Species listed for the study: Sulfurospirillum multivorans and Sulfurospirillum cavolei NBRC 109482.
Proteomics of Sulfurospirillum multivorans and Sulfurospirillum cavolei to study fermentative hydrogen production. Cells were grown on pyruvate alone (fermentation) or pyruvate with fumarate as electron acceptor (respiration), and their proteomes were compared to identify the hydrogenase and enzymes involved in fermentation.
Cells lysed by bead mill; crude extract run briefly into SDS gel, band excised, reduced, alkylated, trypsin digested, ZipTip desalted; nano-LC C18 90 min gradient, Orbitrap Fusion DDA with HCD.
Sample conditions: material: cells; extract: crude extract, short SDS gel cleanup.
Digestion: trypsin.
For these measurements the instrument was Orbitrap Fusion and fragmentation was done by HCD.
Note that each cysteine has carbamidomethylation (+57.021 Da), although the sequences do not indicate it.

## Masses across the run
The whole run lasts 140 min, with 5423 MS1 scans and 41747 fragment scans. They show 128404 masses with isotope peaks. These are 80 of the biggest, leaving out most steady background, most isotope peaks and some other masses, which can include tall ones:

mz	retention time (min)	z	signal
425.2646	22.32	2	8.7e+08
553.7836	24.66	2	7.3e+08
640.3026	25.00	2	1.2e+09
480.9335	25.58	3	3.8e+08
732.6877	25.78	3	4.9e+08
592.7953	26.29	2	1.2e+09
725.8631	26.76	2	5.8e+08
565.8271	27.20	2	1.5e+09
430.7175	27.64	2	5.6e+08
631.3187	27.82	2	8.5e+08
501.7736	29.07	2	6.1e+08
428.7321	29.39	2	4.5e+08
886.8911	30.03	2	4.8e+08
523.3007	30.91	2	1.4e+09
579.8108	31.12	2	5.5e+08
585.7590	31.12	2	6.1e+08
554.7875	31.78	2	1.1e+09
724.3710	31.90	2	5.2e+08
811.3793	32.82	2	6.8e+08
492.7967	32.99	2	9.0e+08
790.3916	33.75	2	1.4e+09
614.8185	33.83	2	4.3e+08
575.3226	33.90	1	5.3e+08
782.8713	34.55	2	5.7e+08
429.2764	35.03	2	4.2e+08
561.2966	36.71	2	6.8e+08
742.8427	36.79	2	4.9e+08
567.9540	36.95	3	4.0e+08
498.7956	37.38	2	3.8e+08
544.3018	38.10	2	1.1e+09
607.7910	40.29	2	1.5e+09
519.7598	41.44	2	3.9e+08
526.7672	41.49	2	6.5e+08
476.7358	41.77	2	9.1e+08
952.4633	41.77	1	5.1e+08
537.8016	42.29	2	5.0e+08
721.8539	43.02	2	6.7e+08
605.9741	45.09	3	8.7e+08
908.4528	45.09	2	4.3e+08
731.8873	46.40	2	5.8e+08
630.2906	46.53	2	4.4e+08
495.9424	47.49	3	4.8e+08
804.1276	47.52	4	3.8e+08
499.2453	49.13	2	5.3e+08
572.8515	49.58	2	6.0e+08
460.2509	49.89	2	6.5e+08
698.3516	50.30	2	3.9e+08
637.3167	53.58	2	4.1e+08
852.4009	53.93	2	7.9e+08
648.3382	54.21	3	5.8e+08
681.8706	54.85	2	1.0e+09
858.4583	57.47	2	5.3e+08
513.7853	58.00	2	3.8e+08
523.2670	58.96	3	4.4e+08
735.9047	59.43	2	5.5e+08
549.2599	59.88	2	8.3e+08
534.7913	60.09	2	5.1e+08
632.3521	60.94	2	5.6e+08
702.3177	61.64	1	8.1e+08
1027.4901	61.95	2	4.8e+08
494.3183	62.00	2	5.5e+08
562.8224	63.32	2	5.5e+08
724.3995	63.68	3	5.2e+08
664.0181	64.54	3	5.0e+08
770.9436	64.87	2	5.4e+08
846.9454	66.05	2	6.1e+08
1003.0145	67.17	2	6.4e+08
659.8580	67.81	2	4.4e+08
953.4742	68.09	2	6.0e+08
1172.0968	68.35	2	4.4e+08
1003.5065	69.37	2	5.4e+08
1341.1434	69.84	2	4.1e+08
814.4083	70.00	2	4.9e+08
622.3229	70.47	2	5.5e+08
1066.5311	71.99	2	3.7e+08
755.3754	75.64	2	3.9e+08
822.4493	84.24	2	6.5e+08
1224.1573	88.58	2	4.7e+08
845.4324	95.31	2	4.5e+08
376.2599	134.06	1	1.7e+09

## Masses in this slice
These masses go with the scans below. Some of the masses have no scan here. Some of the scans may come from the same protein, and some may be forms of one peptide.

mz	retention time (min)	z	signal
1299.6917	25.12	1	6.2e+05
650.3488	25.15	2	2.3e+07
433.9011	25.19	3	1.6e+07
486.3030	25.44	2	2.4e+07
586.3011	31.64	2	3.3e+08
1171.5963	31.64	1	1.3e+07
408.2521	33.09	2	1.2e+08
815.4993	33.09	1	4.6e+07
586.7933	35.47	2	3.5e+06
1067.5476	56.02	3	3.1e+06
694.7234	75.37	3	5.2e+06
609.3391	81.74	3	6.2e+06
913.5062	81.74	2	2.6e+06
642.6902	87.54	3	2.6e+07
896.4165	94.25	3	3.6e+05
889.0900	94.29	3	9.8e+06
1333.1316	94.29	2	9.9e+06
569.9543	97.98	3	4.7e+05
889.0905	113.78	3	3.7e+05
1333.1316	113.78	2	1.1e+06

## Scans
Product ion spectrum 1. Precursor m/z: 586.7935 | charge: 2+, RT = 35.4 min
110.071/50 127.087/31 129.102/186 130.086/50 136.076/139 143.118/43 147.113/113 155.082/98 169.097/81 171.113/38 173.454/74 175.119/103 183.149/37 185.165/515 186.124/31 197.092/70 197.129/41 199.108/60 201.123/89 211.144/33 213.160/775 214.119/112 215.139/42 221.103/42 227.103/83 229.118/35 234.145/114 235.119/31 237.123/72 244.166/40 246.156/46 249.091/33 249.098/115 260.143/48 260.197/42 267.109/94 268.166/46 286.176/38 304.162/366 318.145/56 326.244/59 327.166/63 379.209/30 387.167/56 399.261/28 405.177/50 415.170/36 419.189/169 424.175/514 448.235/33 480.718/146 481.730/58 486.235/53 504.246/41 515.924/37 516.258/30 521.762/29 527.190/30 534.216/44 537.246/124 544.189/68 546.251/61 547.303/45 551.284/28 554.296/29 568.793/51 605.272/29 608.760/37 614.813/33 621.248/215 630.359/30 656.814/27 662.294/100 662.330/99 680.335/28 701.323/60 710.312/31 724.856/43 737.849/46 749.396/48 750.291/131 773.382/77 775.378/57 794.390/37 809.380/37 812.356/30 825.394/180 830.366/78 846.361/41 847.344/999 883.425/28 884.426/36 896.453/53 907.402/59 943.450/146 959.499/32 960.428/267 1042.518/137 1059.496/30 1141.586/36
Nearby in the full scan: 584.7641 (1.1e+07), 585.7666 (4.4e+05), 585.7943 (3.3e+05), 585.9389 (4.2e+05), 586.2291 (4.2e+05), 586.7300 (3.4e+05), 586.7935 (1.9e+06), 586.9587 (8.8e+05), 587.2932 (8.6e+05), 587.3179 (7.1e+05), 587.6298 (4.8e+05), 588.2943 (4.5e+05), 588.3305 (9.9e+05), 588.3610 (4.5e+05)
What it could be:
1) IVLPESN[+0.9840]DER (prob. 99%)
Interpreted peaks:
847.344,y(7)
213.160,b(2)
185.165,a(2)
424.175,y(7)++
304.162,y(2)
960.428,y(8)
621.248,y(5)
419.189,y(3)
480.718,y(8)++
750.291,y(6)
175.119,y(1)
227.103,int. PE
544.189,int. PESN[+0.9840]D
199.108,int. PE-CO
326.244,b(3)
534.216,y(4)
183.149,int. LP-CO
415.170,y(7)-H2O++
211.144,int. LP
1059.496,y(9)

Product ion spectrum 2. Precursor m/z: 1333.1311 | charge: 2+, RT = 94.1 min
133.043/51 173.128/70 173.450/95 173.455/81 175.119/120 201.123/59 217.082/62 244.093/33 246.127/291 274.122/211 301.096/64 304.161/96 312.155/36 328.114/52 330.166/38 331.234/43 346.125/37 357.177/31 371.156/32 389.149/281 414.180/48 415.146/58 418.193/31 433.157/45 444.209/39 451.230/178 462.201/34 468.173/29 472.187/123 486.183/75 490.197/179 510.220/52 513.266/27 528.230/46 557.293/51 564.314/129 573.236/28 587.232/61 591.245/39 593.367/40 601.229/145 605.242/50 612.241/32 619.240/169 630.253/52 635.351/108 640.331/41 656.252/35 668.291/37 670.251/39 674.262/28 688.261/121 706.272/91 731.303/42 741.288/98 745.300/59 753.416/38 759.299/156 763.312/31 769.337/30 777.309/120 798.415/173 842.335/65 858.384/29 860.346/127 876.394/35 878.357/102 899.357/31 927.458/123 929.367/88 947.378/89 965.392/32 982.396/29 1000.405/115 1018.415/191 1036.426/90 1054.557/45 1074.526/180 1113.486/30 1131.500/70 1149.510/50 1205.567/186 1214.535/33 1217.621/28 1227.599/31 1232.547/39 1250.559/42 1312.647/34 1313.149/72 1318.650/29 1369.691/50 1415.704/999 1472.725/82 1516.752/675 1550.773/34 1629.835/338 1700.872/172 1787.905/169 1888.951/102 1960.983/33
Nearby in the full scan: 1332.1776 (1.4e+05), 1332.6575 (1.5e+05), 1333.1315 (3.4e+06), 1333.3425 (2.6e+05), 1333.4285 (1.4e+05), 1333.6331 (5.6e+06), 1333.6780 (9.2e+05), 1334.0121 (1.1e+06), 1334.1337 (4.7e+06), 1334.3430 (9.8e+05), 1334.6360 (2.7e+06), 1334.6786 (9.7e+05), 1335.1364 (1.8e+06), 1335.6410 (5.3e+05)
What it could be:
1) CIDTESATSAITPIMFEYALFER (prob. 99%)
Interpreted peaks:
1415.704,y(11)
1516.752,y(12)
1629.835,y(13)
246.127,a(2)
389.149,b(3)
274.122,b(2)
1018.415,b(10)-H2O
1205.567,y(9)
1074.526,y(8)
490.197,b(4)
451.230,y(3)
798.415,y(6)
1700.872,y(14)
1787.905,y(15)
619.240,b(5)
759.299,b(7)-H2O
601.229,b(5)-H2O
564.314,y(4)
860.346,b(8)-H2O
472.187,b(4)-H2O
927.458,y(7)
688.261,b(6)-H2O
777.309,b(7)
175.119,y(1)
635.351,y(5)
1888.951,y(16)
878.357,b(8)
304.161,y(2)
706.272,b(6)
1036.426,b(10)
947.378,b(9)-H2O
1131.500,b(11)-H2O
217.082,int. DT
328.114,int. DTE-H2O
133.043,a(1)
1149.510,b(11)
433.157,int. DTES
1250.559,b(12)
1232.547,b(12)-H2O
591.245,a(5)
346.125,int. DTE
462.201,a(4)
965.392,b(9)
1318.650,y(10)
Likely also present: SIENLTLQAQYLGINGYTSGSDKDVLYFQADYVLAK, 3+, precursor 1333.34. Ions: b(2) 201.123, b(3) 330.166, y(3) 331.234, b(4) 444.209, b(5) 557.293, y(5) 593.367, y(9) 1054.557, y(10) 1217.621

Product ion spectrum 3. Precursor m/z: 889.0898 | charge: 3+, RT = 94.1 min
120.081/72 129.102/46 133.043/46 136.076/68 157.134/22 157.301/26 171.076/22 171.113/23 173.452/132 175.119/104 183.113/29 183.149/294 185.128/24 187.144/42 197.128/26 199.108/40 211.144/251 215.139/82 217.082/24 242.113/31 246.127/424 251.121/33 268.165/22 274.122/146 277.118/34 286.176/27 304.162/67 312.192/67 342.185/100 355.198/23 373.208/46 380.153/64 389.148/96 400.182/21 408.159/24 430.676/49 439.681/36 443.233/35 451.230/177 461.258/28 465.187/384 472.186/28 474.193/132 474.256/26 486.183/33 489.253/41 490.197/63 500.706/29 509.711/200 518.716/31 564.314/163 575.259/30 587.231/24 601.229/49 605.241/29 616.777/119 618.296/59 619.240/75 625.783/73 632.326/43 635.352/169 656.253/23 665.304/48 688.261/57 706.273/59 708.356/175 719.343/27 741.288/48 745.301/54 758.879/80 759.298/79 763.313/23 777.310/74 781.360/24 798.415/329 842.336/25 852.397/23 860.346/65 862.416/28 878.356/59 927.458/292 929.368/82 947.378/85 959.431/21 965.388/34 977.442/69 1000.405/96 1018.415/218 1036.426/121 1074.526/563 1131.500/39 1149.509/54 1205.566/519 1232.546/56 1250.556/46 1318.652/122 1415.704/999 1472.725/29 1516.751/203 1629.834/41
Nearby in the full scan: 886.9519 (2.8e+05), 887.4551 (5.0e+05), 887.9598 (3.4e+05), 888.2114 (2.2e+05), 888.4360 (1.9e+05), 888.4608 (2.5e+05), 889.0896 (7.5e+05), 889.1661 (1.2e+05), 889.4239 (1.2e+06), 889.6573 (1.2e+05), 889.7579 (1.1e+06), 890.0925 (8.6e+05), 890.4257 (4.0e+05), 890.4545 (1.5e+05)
The same neutral mass as scan 2, at another charge and at about the same time. The peaks in common include that scan's y(6), y(7), y(8), y(9), y(10), y(11), y(12) and y(13).
What it could be:
1) CIDTESATSAITPIMFEYALFER (prob. 99%)
Interpreted peaks:
1415.704,y(11)
1074.526,y(8)
1205.566,y(9)
246.127,a(2)
798.415,y(6)
183.149,int. PI-CO
927.458,y(7)
211.144,int. PI
1018.415,b(10)-H2O
1516.751,y(12)
451.230,y(3)
708.356,y(11)++
635.352,y(5)
564.314,y(4)
274.122,b(2)
1318.652,y(10)
1036.426,b(10)
175.119,y(1)
342.185,int. PIM
389.148,b(3)
947.378,b(9)-H2O
215.139,int. IT
758.879,y(12)++
759.298,b(7)-H2O
619.240,b(5)
777.310,b(7)
120.081,imm. F
136.076,imm. Y
304.162,y(2)
312.192,int. ITP
860.346,b(8)-H2O
490.197,b(4)
618.296,int. PIMFE
706.273,b(6)
878.356,b(8)
688.261,b(6)-H2O
1232.546,b(12)-H2O
1149.509,b(11)
601.229,b(5)-H2O
1250.556,b(12)
133.043,a(1)
373.208,int. TSAI
187.144,int. IT-CO
1629.834,y(13)
489.253,int. PIMF
199.108,int. TP
1131.500,b(11)-H2O
443.233,int. TPIM
965.388,b(9)
277.118,int. FE
472.186,b(4)-H2O
286.176,int. AIT
197.128,int. IT-H2O
781.360,int. PIMFEY
408.159,int. MFE
217.082,int. DT
185.128,int. AI
171.113,int. TP-CO
268.165,int. AIT-H2O
157.134,int. AI-CO

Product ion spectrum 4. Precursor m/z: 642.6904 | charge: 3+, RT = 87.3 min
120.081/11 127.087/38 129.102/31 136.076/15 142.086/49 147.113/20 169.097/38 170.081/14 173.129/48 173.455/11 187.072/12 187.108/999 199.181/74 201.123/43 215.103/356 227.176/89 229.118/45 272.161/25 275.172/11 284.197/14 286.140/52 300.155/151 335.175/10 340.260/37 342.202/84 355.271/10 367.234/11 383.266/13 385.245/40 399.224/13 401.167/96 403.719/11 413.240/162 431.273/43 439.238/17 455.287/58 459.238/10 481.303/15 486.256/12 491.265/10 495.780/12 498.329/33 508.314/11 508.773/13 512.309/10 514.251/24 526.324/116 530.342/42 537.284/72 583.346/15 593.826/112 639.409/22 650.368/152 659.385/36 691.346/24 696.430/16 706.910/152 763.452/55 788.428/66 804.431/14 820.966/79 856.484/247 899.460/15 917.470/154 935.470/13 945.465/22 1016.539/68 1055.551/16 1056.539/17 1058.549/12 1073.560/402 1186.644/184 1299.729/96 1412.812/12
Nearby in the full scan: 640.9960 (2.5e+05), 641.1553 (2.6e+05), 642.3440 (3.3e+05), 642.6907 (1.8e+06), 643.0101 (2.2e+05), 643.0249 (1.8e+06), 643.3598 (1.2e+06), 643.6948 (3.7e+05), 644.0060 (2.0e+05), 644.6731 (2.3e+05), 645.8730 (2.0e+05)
What it could be:
1) DVADIILLGVEEEVRQK (prob. 99%)
Interpreted peaks:
187.108,a(2)
1073.560,y(9)
215.103,b(2)
856.484,y(15)++
1186.644,y(10)
413.240,int. ADII
917.470,y(7)
650.368,y(11)++
706.910,y(12)++
300.155,int. ADI
593.826,y(10)++
1299.729,y(11)
401.167,b(4)
227.176,int. II
342.202,int. DII
820.966,y(14)++
199.181,int. II-CO
537.284,y(9)++
1016.539,y(8)
788.428,y(6)
455.287,int. DIIL
763.452,y(13)++
286.140,b(3)
229.118,int. DI
431.273,y(3)
201.123,int. DI-CO
530.342,y(4)
340.260,int. IIL
659.385,y(5)
129.102,y(1)-H2O
514.251,b(5)
147.113,y(1)
1056.539,y(9)-NH3
1055.551,y(9)-H2O
899.460,y(7)-H2O
284.197,int. LLG
399.224,int. VADI
508.773,y(8)++
383.266,int. LLGV
1412.812,y(12)
486.256,a(5)
187.072,int. AD
275.172,y(2)
459.238,y(7)++

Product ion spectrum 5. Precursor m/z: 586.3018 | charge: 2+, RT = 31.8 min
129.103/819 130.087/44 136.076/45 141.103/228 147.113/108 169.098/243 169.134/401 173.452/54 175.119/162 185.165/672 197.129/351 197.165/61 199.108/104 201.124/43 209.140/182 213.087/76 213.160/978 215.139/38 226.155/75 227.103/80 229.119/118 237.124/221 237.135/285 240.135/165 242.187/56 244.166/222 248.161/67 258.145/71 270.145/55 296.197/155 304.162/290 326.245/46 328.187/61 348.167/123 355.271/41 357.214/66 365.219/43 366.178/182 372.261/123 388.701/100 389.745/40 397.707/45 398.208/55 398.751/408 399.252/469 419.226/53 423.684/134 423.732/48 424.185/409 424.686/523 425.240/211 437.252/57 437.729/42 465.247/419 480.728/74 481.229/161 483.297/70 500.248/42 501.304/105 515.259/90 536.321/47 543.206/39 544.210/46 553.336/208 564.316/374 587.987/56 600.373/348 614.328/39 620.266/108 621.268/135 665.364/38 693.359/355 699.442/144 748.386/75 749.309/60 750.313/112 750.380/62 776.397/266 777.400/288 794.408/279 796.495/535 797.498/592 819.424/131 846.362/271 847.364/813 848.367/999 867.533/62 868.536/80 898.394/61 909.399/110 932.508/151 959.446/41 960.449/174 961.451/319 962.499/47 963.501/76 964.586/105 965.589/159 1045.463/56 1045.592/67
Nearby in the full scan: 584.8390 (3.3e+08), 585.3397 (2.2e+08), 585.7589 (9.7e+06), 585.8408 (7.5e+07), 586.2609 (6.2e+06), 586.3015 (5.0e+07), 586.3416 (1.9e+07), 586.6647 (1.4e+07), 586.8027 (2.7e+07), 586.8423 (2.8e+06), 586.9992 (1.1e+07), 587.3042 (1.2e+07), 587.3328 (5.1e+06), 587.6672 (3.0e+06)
Compared with scan 1, the neutral mass is about 0.98 Da lighter. The peaks in common include that scan's b(2), b(3), y(1) and y(2). Moved by the same mass, divided by the ion's charge: scan 1's y(5) to 620.266, y(6) to 749.309, y(7) to 846.362, y(7)++ to 423.684, y(8) to 959.446.
What it could be:
1) IVLPESNDER (prob. 90%)
Interpreted peaks:
213.160,b(2)
185.165,a(2)
304.162,y(2)
846.362,y(7)
175.119,y(1)
423.684,y(7)++
620.266,y(5)
749.309,y(6)
326.245,b(3)
959.446,y(8)

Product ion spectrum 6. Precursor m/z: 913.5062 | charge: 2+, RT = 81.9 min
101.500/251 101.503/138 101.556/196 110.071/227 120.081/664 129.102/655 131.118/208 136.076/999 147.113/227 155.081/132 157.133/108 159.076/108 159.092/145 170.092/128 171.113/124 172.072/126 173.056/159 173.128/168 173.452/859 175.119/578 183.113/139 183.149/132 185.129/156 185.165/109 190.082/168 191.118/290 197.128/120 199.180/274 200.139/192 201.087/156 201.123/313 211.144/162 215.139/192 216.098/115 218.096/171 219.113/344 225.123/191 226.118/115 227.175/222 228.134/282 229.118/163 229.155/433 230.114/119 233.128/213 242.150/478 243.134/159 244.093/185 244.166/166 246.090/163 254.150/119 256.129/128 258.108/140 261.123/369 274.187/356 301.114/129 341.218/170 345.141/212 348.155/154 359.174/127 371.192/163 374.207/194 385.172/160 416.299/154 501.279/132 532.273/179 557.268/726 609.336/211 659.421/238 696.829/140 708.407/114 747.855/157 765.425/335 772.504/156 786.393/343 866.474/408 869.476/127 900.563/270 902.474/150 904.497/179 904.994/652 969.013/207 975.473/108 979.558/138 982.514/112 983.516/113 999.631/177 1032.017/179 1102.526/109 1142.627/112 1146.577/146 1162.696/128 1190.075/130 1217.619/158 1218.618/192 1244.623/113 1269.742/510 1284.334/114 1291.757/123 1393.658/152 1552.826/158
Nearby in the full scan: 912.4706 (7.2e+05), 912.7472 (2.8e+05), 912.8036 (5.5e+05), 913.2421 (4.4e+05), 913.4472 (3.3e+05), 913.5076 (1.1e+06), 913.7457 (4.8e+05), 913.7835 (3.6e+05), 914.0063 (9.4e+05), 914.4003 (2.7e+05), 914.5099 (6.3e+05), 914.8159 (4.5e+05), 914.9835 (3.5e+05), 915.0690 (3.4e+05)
What it could be:
1) RDVADIILLGVEEEVR (prob. 90%)
Interpreted peaks:
557.268,b(5)
904.994,prec-NH3++
175.119,y(1)
1269.742,y(11)
274.187,y(2)
765.425,b(7)-H2O
532.273,y(4)
904.497,prec-H2O++
1552.826,b(14)

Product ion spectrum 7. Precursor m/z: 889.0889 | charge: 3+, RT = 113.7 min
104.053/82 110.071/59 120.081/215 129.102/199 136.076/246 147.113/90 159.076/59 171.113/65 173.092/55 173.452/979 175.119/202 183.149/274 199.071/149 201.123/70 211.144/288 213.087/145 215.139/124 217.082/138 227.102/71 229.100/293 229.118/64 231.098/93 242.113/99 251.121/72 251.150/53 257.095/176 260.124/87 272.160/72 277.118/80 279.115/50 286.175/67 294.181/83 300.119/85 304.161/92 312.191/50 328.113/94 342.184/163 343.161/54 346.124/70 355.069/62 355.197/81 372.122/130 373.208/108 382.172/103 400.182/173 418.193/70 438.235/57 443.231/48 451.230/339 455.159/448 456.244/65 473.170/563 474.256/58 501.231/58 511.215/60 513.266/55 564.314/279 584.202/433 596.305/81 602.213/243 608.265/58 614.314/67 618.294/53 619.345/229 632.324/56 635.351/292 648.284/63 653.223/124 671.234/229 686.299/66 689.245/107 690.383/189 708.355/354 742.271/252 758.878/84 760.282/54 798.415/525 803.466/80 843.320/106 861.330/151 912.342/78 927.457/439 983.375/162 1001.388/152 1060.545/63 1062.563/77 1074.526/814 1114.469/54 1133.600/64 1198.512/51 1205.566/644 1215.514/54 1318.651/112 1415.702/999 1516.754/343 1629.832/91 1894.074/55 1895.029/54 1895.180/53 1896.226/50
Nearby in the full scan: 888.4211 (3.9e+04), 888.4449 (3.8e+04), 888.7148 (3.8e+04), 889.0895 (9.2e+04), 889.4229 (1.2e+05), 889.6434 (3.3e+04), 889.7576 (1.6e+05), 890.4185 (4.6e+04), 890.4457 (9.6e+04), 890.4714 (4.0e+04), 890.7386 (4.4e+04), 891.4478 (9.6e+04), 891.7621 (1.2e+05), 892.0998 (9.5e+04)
The same precursor as scan 3, but 20 min later. Shared peaks include that scan's y(8), y(9), y(10), y(11), y(11)++, y(12), y(12)++ and y(13).
What it could be:
1) CIDTESATSAITPIMFEYALFER (prob. 99%)
Interpreted peaks:
1415.702,y(11)
1074.526,y(8)
1205.566,y(9)
798.415,y(6)
927.457,y(7)
708.355,y(11)++
1516.754,y(12)
451.230,y(3)
635.351,y(5)
564.314,y(4)
136.076,imm. Y
120.081,imm. F
175.119,y(1)
342.184,int. PIM
1318.651,y(10)
373.208,int. TSAI
242.113,int. SAT-H2O
328.113,int. DTE-H2O
304.161,y(2)
1629.832,y(13)
260.124,int. SAT
758.878,y(12)++
294.181,int. ITP-H2O
104.053,imm. M
272.160,int. SAI
346.124,int. DTE
286.175,int. AIT
618.294,int. PIMFE
312.191,int. ITP
443.231,int. TPIM

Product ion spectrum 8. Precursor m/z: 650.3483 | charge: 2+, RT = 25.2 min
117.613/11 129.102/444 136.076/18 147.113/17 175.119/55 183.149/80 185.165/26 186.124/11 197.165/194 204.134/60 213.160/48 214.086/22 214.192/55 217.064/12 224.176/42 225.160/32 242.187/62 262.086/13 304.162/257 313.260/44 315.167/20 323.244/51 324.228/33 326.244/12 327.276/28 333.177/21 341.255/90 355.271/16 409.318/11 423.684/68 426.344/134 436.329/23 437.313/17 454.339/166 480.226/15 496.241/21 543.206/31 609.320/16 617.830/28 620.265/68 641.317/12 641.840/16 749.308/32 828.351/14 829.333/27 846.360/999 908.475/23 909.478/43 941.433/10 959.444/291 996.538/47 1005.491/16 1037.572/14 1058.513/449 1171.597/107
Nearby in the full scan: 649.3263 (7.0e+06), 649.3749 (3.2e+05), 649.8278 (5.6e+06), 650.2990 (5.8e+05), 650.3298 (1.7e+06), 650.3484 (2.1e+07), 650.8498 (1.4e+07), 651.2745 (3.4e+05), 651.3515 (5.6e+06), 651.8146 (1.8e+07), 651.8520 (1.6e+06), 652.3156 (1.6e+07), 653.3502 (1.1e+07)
Compared with scan 5, this peptide measures about 128.09 Da heavier. Shared peaks include that scan's y(1), y(2), y(5), y(6), y(7), y(7)++ and y(8). Shifted by that mass: that scan's b(2) to 341.255 (b(3) here), b(3) to 454.339 (b(4) here).
What it could be:
1) KIVLPESNDER (prob. 99%)
Interpreted peaks:
846.360,y(7)
1058.513,y(9)
959.444,y(8)
304.162,y(2)
454.339,b(4)
426.344,a(4)
1171.597,y(10)
341.255,b(3)
423.684,y(7)++
620.265,y(5)
242.187,b(2)
214.192,a(2)
175.119,y(1)
323.244,b(3)-H2O
213.160,int. IV
996.538,b(9)
313.260,a(3)
224.176,b(2)-H2O
324.228,b(3)-NH3
225.160,b(2)-NH3
749.308,y(6)
543.206,int. PESND
829.333,y(7)-NH3
185.165,int. IV-CO
436.329,b(4)-H2O
437.313,b(4)-NH3
641.840,prec-NH3++
480.226,y(8)++
828.351,y(7)-H2O
326.244,int. IVL
941.433,y(8)-H2O

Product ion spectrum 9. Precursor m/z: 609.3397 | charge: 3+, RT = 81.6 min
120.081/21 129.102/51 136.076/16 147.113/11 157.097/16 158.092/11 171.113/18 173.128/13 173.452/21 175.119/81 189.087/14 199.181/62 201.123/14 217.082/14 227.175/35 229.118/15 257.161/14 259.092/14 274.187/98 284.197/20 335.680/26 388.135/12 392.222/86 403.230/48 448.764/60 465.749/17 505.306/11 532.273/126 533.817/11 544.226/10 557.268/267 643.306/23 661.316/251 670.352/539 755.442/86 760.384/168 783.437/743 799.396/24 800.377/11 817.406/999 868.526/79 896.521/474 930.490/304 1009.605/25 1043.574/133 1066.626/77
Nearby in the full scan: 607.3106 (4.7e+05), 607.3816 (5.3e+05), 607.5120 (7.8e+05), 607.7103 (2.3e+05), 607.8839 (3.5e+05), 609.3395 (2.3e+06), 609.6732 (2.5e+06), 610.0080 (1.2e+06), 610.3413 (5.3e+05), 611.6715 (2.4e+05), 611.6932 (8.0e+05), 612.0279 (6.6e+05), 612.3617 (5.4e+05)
The same neutral mass as scan 6, at another charge and at about the same time. The peaks in common include that scan's b(5), y(1), y(2) and y(4).
What it could be:
1) RDVADIILLGVEEEVR (prob. 99%)
Interpreted peaks:
817.406,y(7)
783.437,b(7)
670.352,b(6)
896.521,b(8)
930.490,y(8)
557.268,b(5)
661.316,y(5)
760.384,y(6)
1043.574,y(9)
532.273,y(4)
274.187,y(2)
392.222,b(7)++
755.442,a(7)
175.119,y(1)
868.526,a(8)
1066.626,b(10)
199.181,int. II-CO
448.764,b(8)++
129.102,int. GV-CO
403.230,y(3)
227.175,int. II
335.680,b(6)++
1009.605,b(9)
799.396,y(7)-H2O
643.306,y(5)-H2O
284.197,int. LLG
171.113,int. VA
465.749,y(8)++
157.097,int. GV
229.118,int. DI
201.123,int. DI-CO
257.161,y(2)-NH3
259.092,int. EE
388.135,int. EEE
533.817,b(10)++
158.092,y(1)-NH3
505.306,b(9)++
800.377,y(7)-NH3

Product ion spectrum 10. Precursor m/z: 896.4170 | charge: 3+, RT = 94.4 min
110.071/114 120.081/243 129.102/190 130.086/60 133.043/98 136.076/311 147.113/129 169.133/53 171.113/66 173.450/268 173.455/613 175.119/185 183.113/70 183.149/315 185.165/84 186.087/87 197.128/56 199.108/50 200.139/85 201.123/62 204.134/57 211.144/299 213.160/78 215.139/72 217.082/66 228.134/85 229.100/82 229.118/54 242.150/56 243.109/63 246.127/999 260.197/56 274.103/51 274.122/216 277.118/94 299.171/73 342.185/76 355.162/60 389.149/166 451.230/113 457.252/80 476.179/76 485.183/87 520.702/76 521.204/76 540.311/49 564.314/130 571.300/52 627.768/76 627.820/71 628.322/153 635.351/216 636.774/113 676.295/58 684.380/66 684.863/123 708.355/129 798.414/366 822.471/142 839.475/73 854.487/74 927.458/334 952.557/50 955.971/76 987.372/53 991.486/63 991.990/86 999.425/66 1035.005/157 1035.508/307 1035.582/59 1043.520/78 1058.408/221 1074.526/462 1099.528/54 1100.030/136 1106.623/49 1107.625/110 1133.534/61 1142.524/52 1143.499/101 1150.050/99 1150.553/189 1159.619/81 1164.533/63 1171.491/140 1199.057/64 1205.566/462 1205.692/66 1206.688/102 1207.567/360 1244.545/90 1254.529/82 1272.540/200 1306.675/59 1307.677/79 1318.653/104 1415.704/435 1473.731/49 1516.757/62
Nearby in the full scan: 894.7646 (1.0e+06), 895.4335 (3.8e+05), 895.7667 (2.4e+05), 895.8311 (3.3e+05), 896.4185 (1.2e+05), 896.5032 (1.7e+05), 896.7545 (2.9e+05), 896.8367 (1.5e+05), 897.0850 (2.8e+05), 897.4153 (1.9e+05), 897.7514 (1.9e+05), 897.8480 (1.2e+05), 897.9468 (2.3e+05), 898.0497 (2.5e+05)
What it could be: not identified

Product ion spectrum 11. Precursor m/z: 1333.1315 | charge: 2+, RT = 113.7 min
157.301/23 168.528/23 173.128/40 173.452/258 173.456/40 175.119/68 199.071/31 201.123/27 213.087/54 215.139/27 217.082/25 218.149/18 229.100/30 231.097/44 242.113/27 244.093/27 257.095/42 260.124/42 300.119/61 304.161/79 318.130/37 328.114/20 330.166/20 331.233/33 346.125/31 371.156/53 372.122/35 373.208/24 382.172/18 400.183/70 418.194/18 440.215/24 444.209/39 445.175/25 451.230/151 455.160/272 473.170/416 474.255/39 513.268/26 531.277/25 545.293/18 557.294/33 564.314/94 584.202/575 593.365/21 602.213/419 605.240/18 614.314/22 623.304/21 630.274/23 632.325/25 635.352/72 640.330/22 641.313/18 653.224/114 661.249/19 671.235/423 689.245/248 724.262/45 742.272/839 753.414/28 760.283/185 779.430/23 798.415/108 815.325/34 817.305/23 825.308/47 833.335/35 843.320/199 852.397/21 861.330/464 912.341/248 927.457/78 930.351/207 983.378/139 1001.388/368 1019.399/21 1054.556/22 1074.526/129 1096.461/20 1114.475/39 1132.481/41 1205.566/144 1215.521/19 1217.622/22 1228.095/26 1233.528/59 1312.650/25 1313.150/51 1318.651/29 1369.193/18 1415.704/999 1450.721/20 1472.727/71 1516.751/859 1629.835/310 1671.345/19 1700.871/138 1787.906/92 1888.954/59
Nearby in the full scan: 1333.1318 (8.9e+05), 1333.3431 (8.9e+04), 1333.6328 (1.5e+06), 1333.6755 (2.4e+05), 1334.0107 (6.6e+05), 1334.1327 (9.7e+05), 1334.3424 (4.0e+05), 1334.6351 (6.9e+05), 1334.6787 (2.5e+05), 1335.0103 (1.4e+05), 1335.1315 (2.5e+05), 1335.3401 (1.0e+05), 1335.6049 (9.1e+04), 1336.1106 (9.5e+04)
The same precursor as scan 2, but 20 min later. The peaks in common include scan 2's y(9), y(10), y(11), y(12), y(13), y(14), y(15) and y(16).
What it could be:
1) CIDTESATSAITPIMFEYALFER (prob. 99%)
Interpreted peaks:
1415.704,y(11)
1516.751,y(12)
1629.835,y(13)
451.230,y(3)
1205.566,y(9)
1700.871,y(14)
1074.526,y(8)
798.415,y(6)
564.314,y(4)
1787.906,y(15)
304.161,y(2)
927.457,y(7)
635.352,y(5)
175.119,y(1)
300.119,int. TES-H2O
1888.954,y(16)
260.124,int. SAT
318.130,int. TES
346.125,int. DTE
1318.651,y(10)
242.113,int. SAT-H2O
373.208,int. TSAI
328.114,int. DTE-H2O
Likely also present: SIENLTLQAQYLGINGYTSGSDKDVLYFQADYVLAK, 3+, precursor 1333.34. Ions: b(2) 201.123, y(2) 218.149, b(3) 330.166, y(3) 331.233, b(4) 444.209, b(5) 557.294, y(5) 593.365, y(7) 779.430, y(9) 1054.556, y(10) 1217.622

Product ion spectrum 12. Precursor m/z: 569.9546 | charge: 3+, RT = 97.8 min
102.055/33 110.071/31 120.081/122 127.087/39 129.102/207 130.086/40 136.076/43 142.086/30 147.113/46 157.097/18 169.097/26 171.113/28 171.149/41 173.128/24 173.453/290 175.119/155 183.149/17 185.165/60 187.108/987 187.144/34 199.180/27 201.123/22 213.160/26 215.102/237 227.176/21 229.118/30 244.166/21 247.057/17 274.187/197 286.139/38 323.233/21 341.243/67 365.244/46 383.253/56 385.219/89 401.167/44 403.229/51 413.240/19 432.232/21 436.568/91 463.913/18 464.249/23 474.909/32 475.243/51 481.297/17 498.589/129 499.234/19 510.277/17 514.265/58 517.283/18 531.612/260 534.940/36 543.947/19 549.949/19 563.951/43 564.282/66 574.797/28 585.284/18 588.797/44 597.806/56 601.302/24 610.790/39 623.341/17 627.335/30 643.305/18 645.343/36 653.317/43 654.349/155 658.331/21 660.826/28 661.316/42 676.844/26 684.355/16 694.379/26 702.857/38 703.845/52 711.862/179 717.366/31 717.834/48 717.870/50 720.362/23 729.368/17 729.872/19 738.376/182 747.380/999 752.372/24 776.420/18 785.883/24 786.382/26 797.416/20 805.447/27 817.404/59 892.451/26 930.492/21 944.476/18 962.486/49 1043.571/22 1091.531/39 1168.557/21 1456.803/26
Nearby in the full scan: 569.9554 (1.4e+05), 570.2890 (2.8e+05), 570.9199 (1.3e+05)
What it could be: none found

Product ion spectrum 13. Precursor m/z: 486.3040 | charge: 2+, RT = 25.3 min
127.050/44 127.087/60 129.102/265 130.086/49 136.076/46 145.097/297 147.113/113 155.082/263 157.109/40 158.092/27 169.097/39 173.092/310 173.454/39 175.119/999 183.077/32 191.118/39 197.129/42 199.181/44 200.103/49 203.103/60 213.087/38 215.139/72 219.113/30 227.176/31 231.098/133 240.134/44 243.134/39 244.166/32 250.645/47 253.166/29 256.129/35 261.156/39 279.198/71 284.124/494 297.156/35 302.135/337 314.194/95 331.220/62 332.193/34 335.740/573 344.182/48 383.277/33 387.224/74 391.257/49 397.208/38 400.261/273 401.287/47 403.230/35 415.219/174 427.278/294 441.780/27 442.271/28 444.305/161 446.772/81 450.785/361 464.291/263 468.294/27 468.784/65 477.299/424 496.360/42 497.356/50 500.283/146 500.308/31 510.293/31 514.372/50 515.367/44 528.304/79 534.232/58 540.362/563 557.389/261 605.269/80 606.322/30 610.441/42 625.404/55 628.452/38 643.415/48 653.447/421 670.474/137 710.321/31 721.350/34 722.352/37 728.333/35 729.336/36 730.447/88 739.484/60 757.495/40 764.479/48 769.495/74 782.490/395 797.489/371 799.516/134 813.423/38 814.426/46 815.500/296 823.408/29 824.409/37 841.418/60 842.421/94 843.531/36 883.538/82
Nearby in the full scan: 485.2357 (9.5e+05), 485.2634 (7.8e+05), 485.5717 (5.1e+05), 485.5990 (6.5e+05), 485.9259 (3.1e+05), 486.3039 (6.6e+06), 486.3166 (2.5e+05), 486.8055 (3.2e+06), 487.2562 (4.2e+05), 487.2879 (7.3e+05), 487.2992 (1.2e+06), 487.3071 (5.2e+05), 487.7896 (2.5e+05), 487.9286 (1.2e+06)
What it could be:
1) ATEILLRR (prob. 99%)
Interpreted peaks:
175.119,y(1)
335.740,y(5)++
540.362,y(4)-NH3
284.124,b(3)-H2O
477.299,prec-H2O++
653.447,y(5)-NH3
782.490,y(6)-NH3
797.489,b(7)
450.785,y(7)++
302.135,b(3)
173.092,b(2)
145.097,a(2)
427.278,y(3)-NH3
400.261,y(6)++
155.082,b(2)-H2O
557.389,y(4)
415.219,b(4)
444.305,y(3)
670.474,y(5)
799.516,y(6)
231.098,int. TE
314.194,y(2)-NH3
883.538,y(7)-NH3
528.304,b(5)
387.224,a(4)
769.495,a(7)
215.139,int. EI-CO
279.198,y(4)++
331.220,y(2)
203.103,int. TE-CO
391.257,y(6)-H2O++
344.182,int. TEI
199.181,int. IL-CO
496.360,int. ILLR
157.109,y(1)-H2O
243.134,int. EI
397.208,b(4)-H2O
213.087,int. TE-H2O
383.277,int. LLR
500.308,a(5)
510.293,b(5)-H2O
227.176,int. IL
442.271,y(7)-NH3++
441.780,y(7)-H2O++
158.092,y(1)-NH3

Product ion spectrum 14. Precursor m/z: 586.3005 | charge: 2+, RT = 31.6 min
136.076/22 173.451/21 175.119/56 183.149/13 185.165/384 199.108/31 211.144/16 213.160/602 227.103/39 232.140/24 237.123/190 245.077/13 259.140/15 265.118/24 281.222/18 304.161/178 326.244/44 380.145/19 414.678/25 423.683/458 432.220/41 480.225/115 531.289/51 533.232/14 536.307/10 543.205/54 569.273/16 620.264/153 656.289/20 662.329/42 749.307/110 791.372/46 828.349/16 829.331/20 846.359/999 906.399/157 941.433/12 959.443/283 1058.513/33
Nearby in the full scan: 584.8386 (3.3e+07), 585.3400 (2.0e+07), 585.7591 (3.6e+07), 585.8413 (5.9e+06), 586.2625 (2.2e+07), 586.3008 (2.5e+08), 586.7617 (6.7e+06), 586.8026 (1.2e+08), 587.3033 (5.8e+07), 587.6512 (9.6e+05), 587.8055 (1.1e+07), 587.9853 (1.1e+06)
The same precursor as scan 5 and at about the same time. The peaks in common include that scan's b(3), y(1), y(2), y(5), y(6), y(7), y(7)++ and y(8).
What it could be:
1) IVLPESNDER (prob. 99%)
Interpreted peaks:
846.359,y(7)
213.160,b(2)
423.683,y(7)++
185.165,a(2)
959.443,y(8)
304.161,y(2)
620.264,y(5)
480.225,y(8)++
749.307,y(6)
175.119,y(1)
543.205,int. PESND
326.244,b(3)
227.103,int. PE
1058.513,y(9)
199.108,int. PE-CO
414.678,y(7)-H2O++
829.331,y(7)-NH3
211.144,int. LP
828.349,y(7)-H2O
533.232,y(4)
245.077,int. DE
183.149,int. LP-CO
941.433,y(8)-H2O

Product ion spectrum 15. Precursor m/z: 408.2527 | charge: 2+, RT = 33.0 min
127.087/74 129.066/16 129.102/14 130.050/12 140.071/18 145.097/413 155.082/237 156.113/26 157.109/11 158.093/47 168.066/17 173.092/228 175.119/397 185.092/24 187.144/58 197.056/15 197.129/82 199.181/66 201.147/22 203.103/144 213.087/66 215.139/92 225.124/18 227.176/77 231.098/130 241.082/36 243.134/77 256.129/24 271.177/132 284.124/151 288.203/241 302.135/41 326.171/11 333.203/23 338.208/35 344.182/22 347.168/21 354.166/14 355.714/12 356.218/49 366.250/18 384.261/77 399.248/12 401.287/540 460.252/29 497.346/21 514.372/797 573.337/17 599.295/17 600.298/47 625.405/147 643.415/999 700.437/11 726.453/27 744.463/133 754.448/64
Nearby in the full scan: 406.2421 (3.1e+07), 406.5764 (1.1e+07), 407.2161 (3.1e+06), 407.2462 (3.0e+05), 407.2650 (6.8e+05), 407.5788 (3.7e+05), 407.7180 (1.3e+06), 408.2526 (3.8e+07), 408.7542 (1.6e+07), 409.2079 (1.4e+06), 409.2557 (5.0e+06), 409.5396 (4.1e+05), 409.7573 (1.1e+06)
Relative to scan 13, the neutral mass is about 156.10 Da lighter. Recurring here: that scan's b(2), b(3) and y(1). Moved by the same mass: scan 13's y(3) to 288.203 (y(2) here), y(4) to 401.287 (y(3) here), y(5) to 514.372 (y(4) here), y(6) to 643.415 (y(5) here).
What it could be:
1) ATEILLR (prob. 99%)
Interpreted peaks:
643.415,y(5)
514.372,y(4)
401.287,y(3)
145.097,a(2)
175.119,y(1)
288.203,y(2)
155.082,b(2)-H2O
173.092,b(2)
284.124,b(3)-H2O
625.405,y(5)-H2O
203.103,int. TE-CO
744.463,y(6)
271.177,y(2)-NH3
231.098,int. TE
215.139,int. EI-CO
384.261,y(3)-NH3
243.134,int. EI
227.176,int. IL
199.181,int. IL-CO
213.087,int. TE-H2O
356.218,int. EIL
158.093,y(1)-NH3
302.135,b(3)
338.208,int. EIL-H2O
726.453,y(6)-H2O
344.182,int. TEI
497.346,y(4)-NH3
225.124,int. EI-H2O
399.248,prec-H2O++
326.171,int. TEI-H2O
157.109,y(1)-H2O

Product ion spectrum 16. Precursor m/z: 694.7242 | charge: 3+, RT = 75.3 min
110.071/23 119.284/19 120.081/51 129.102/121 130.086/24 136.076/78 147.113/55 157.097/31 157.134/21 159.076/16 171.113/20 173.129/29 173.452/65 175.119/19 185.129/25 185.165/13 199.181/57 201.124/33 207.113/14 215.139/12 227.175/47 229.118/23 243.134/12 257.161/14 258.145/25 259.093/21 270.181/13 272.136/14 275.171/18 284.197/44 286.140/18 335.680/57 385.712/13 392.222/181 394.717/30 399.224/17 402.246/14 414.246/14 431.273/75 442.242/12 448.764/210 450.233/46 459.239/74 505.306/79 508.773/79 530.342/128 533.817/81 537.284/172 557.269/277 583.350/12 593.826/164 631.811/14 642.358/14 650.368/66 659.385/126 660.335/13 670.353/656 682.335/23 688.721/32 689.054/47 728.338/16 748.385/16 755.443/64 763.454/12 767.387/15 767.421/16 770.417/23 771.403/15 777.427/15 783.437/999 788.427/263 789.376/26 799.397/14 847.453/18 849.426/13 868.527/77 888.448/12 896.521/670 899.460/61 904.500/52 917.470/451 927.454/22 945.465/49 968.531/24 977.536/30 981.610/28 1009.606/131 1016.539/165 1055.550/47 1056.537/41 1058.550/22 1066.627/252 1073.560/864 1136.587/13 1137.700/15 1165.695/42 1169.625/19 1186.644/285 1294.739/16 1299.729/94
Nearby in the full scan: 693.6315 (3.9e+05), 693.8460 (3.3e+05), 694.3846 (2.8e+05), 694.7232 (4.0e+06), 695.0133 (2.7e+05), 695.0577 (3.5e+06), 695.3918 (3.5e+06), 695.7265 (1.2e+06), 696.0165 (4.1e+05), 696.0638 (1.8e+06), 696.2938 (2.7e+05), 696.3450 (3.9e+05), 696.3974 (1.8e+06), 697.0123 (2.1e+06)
Compared with scan 4, this peptide measures about 156.10 Da heavier. The peaks in common include that scan's y(8)++, y(9), y(9)++, y(10), y(10)++, y(11), y(11)++ and y(13)++. Moved by the same mass: that scan's b(3) to 442.242 (b(4) here), b(4) to 557.269 (b(5) here), b(5) to 670.353 (b(6) here).
What it could be:
1) RDVADIILLGVEEEVRQK (prob. 99%)
Interpreted peaks:
783.437,b(7)
1073.560,y(9)
896.521,b(8)
670.353,b(6)
917.470,y(7)
1186.644,y(10)
557.269,b(5)
788.427,y(6)
1066.627,b(10)
448.764,b(8)++
392.222,b(7)++
537.284,y(9)++
1016.539,y(8)
593.826,y(10)++
1009.606,b(9)
530.342,y(4)
659.385,y(5)
129.102,y(1)-H2O
1299.729,y(11)
533.817,b(10)++
508.773,y(8)++
505.306,b(9)++
868.527,a(8)
431.273,y(3)
459.239,y(7)++
650.368,y(11)++
755.443,a(7)
899.460,y(7)-H2O
335.680,b(6)++
199.181,int. II-CO
147.113,y(1)
904.500,b(16)++
1055.550,y(9)-H2O
689.054,prec-NH3+++
227.175,int. II
450.233,y(7)-H2O++
284.197,int. LLG
1165.695,b(11)
1056.537,y(9)-NH3
201.124,int. DI-CO
688.721,prec-H2O+++
157.097,int. GV
394.717,y(6)++
981.610,a(9)
258.145,y(2)-NH3
968.531,b(17)++
130.086,y(1)-NH3
229.118,int. DI
770.417,y(6)-H2O
259.093,int. EE
171.113,int. VA
1169.625,y(10)-NH3
286.140,int. DVA
275.171,y(2)
399.224,int. VADI
1294.739,b(12)
1137.700,a(11)
771.403,y(6)-NH3
257.161,y(4)-NH3++
272.136,b(2)
642.358,y(5)-NH3
414.246,y(3)-NH3
270.181,int. LGV
385.712,y(6)-H2O++
763.454,y(13)++
583.350,b(11)++
442.242,b(4)

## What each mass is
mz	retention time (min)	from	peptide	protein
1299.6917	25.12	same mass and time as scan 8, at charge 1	KIVLPESNDER	pta
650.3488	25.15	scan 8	KIVLPESNDER	pta
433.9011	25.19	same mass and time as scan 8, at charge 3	KIVLPESNDER	pta
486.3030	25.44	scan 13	ATEILLRR	pta
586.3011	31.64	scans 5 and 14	IVLPESNDER	pta
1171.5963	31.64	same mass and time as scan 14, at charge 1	IVLPESNDER	pta
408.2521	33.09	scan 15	ATEILLR	pta
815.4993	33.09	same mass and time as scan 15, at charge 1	ATEILLR	pta
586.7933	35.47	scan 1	IVLPESN[+0.9840]DER	pta
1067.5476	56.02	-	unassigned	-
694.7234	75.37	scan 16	RDVADIILLGVEEEVRQK	pta
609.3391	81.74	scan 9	RDVADIILLGVEEEVR	pta
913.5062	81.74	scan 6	RDVADIILLGVEEEVR	pta
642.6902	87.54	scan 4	DVADIILLGVEEEVRQK	pta
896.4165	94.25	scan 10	unassigned	-
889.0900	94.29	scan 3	CIDTESATSAITPIMFEYALFER	pta
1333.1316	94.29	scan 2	CIDTESATSAITPIMFEYALFER	pta
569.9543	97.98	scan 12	unassigned	-
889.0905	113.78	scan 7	CIDTESATSAITPIMFEYALFER	pta
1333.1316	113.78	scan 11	CIDTESATSAITPIMFEYALFER	pta

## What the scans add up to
- Scans 1, 2, 3, 4, 5, 6, 7, 8, 9, 11, 13, 14, 15 and 16: 8 peptides of Phosphate acetyltransferase (pta, A0AA86DY27). These scans cover residues 360-382, 389-399 and 403-427 of its 702 residues.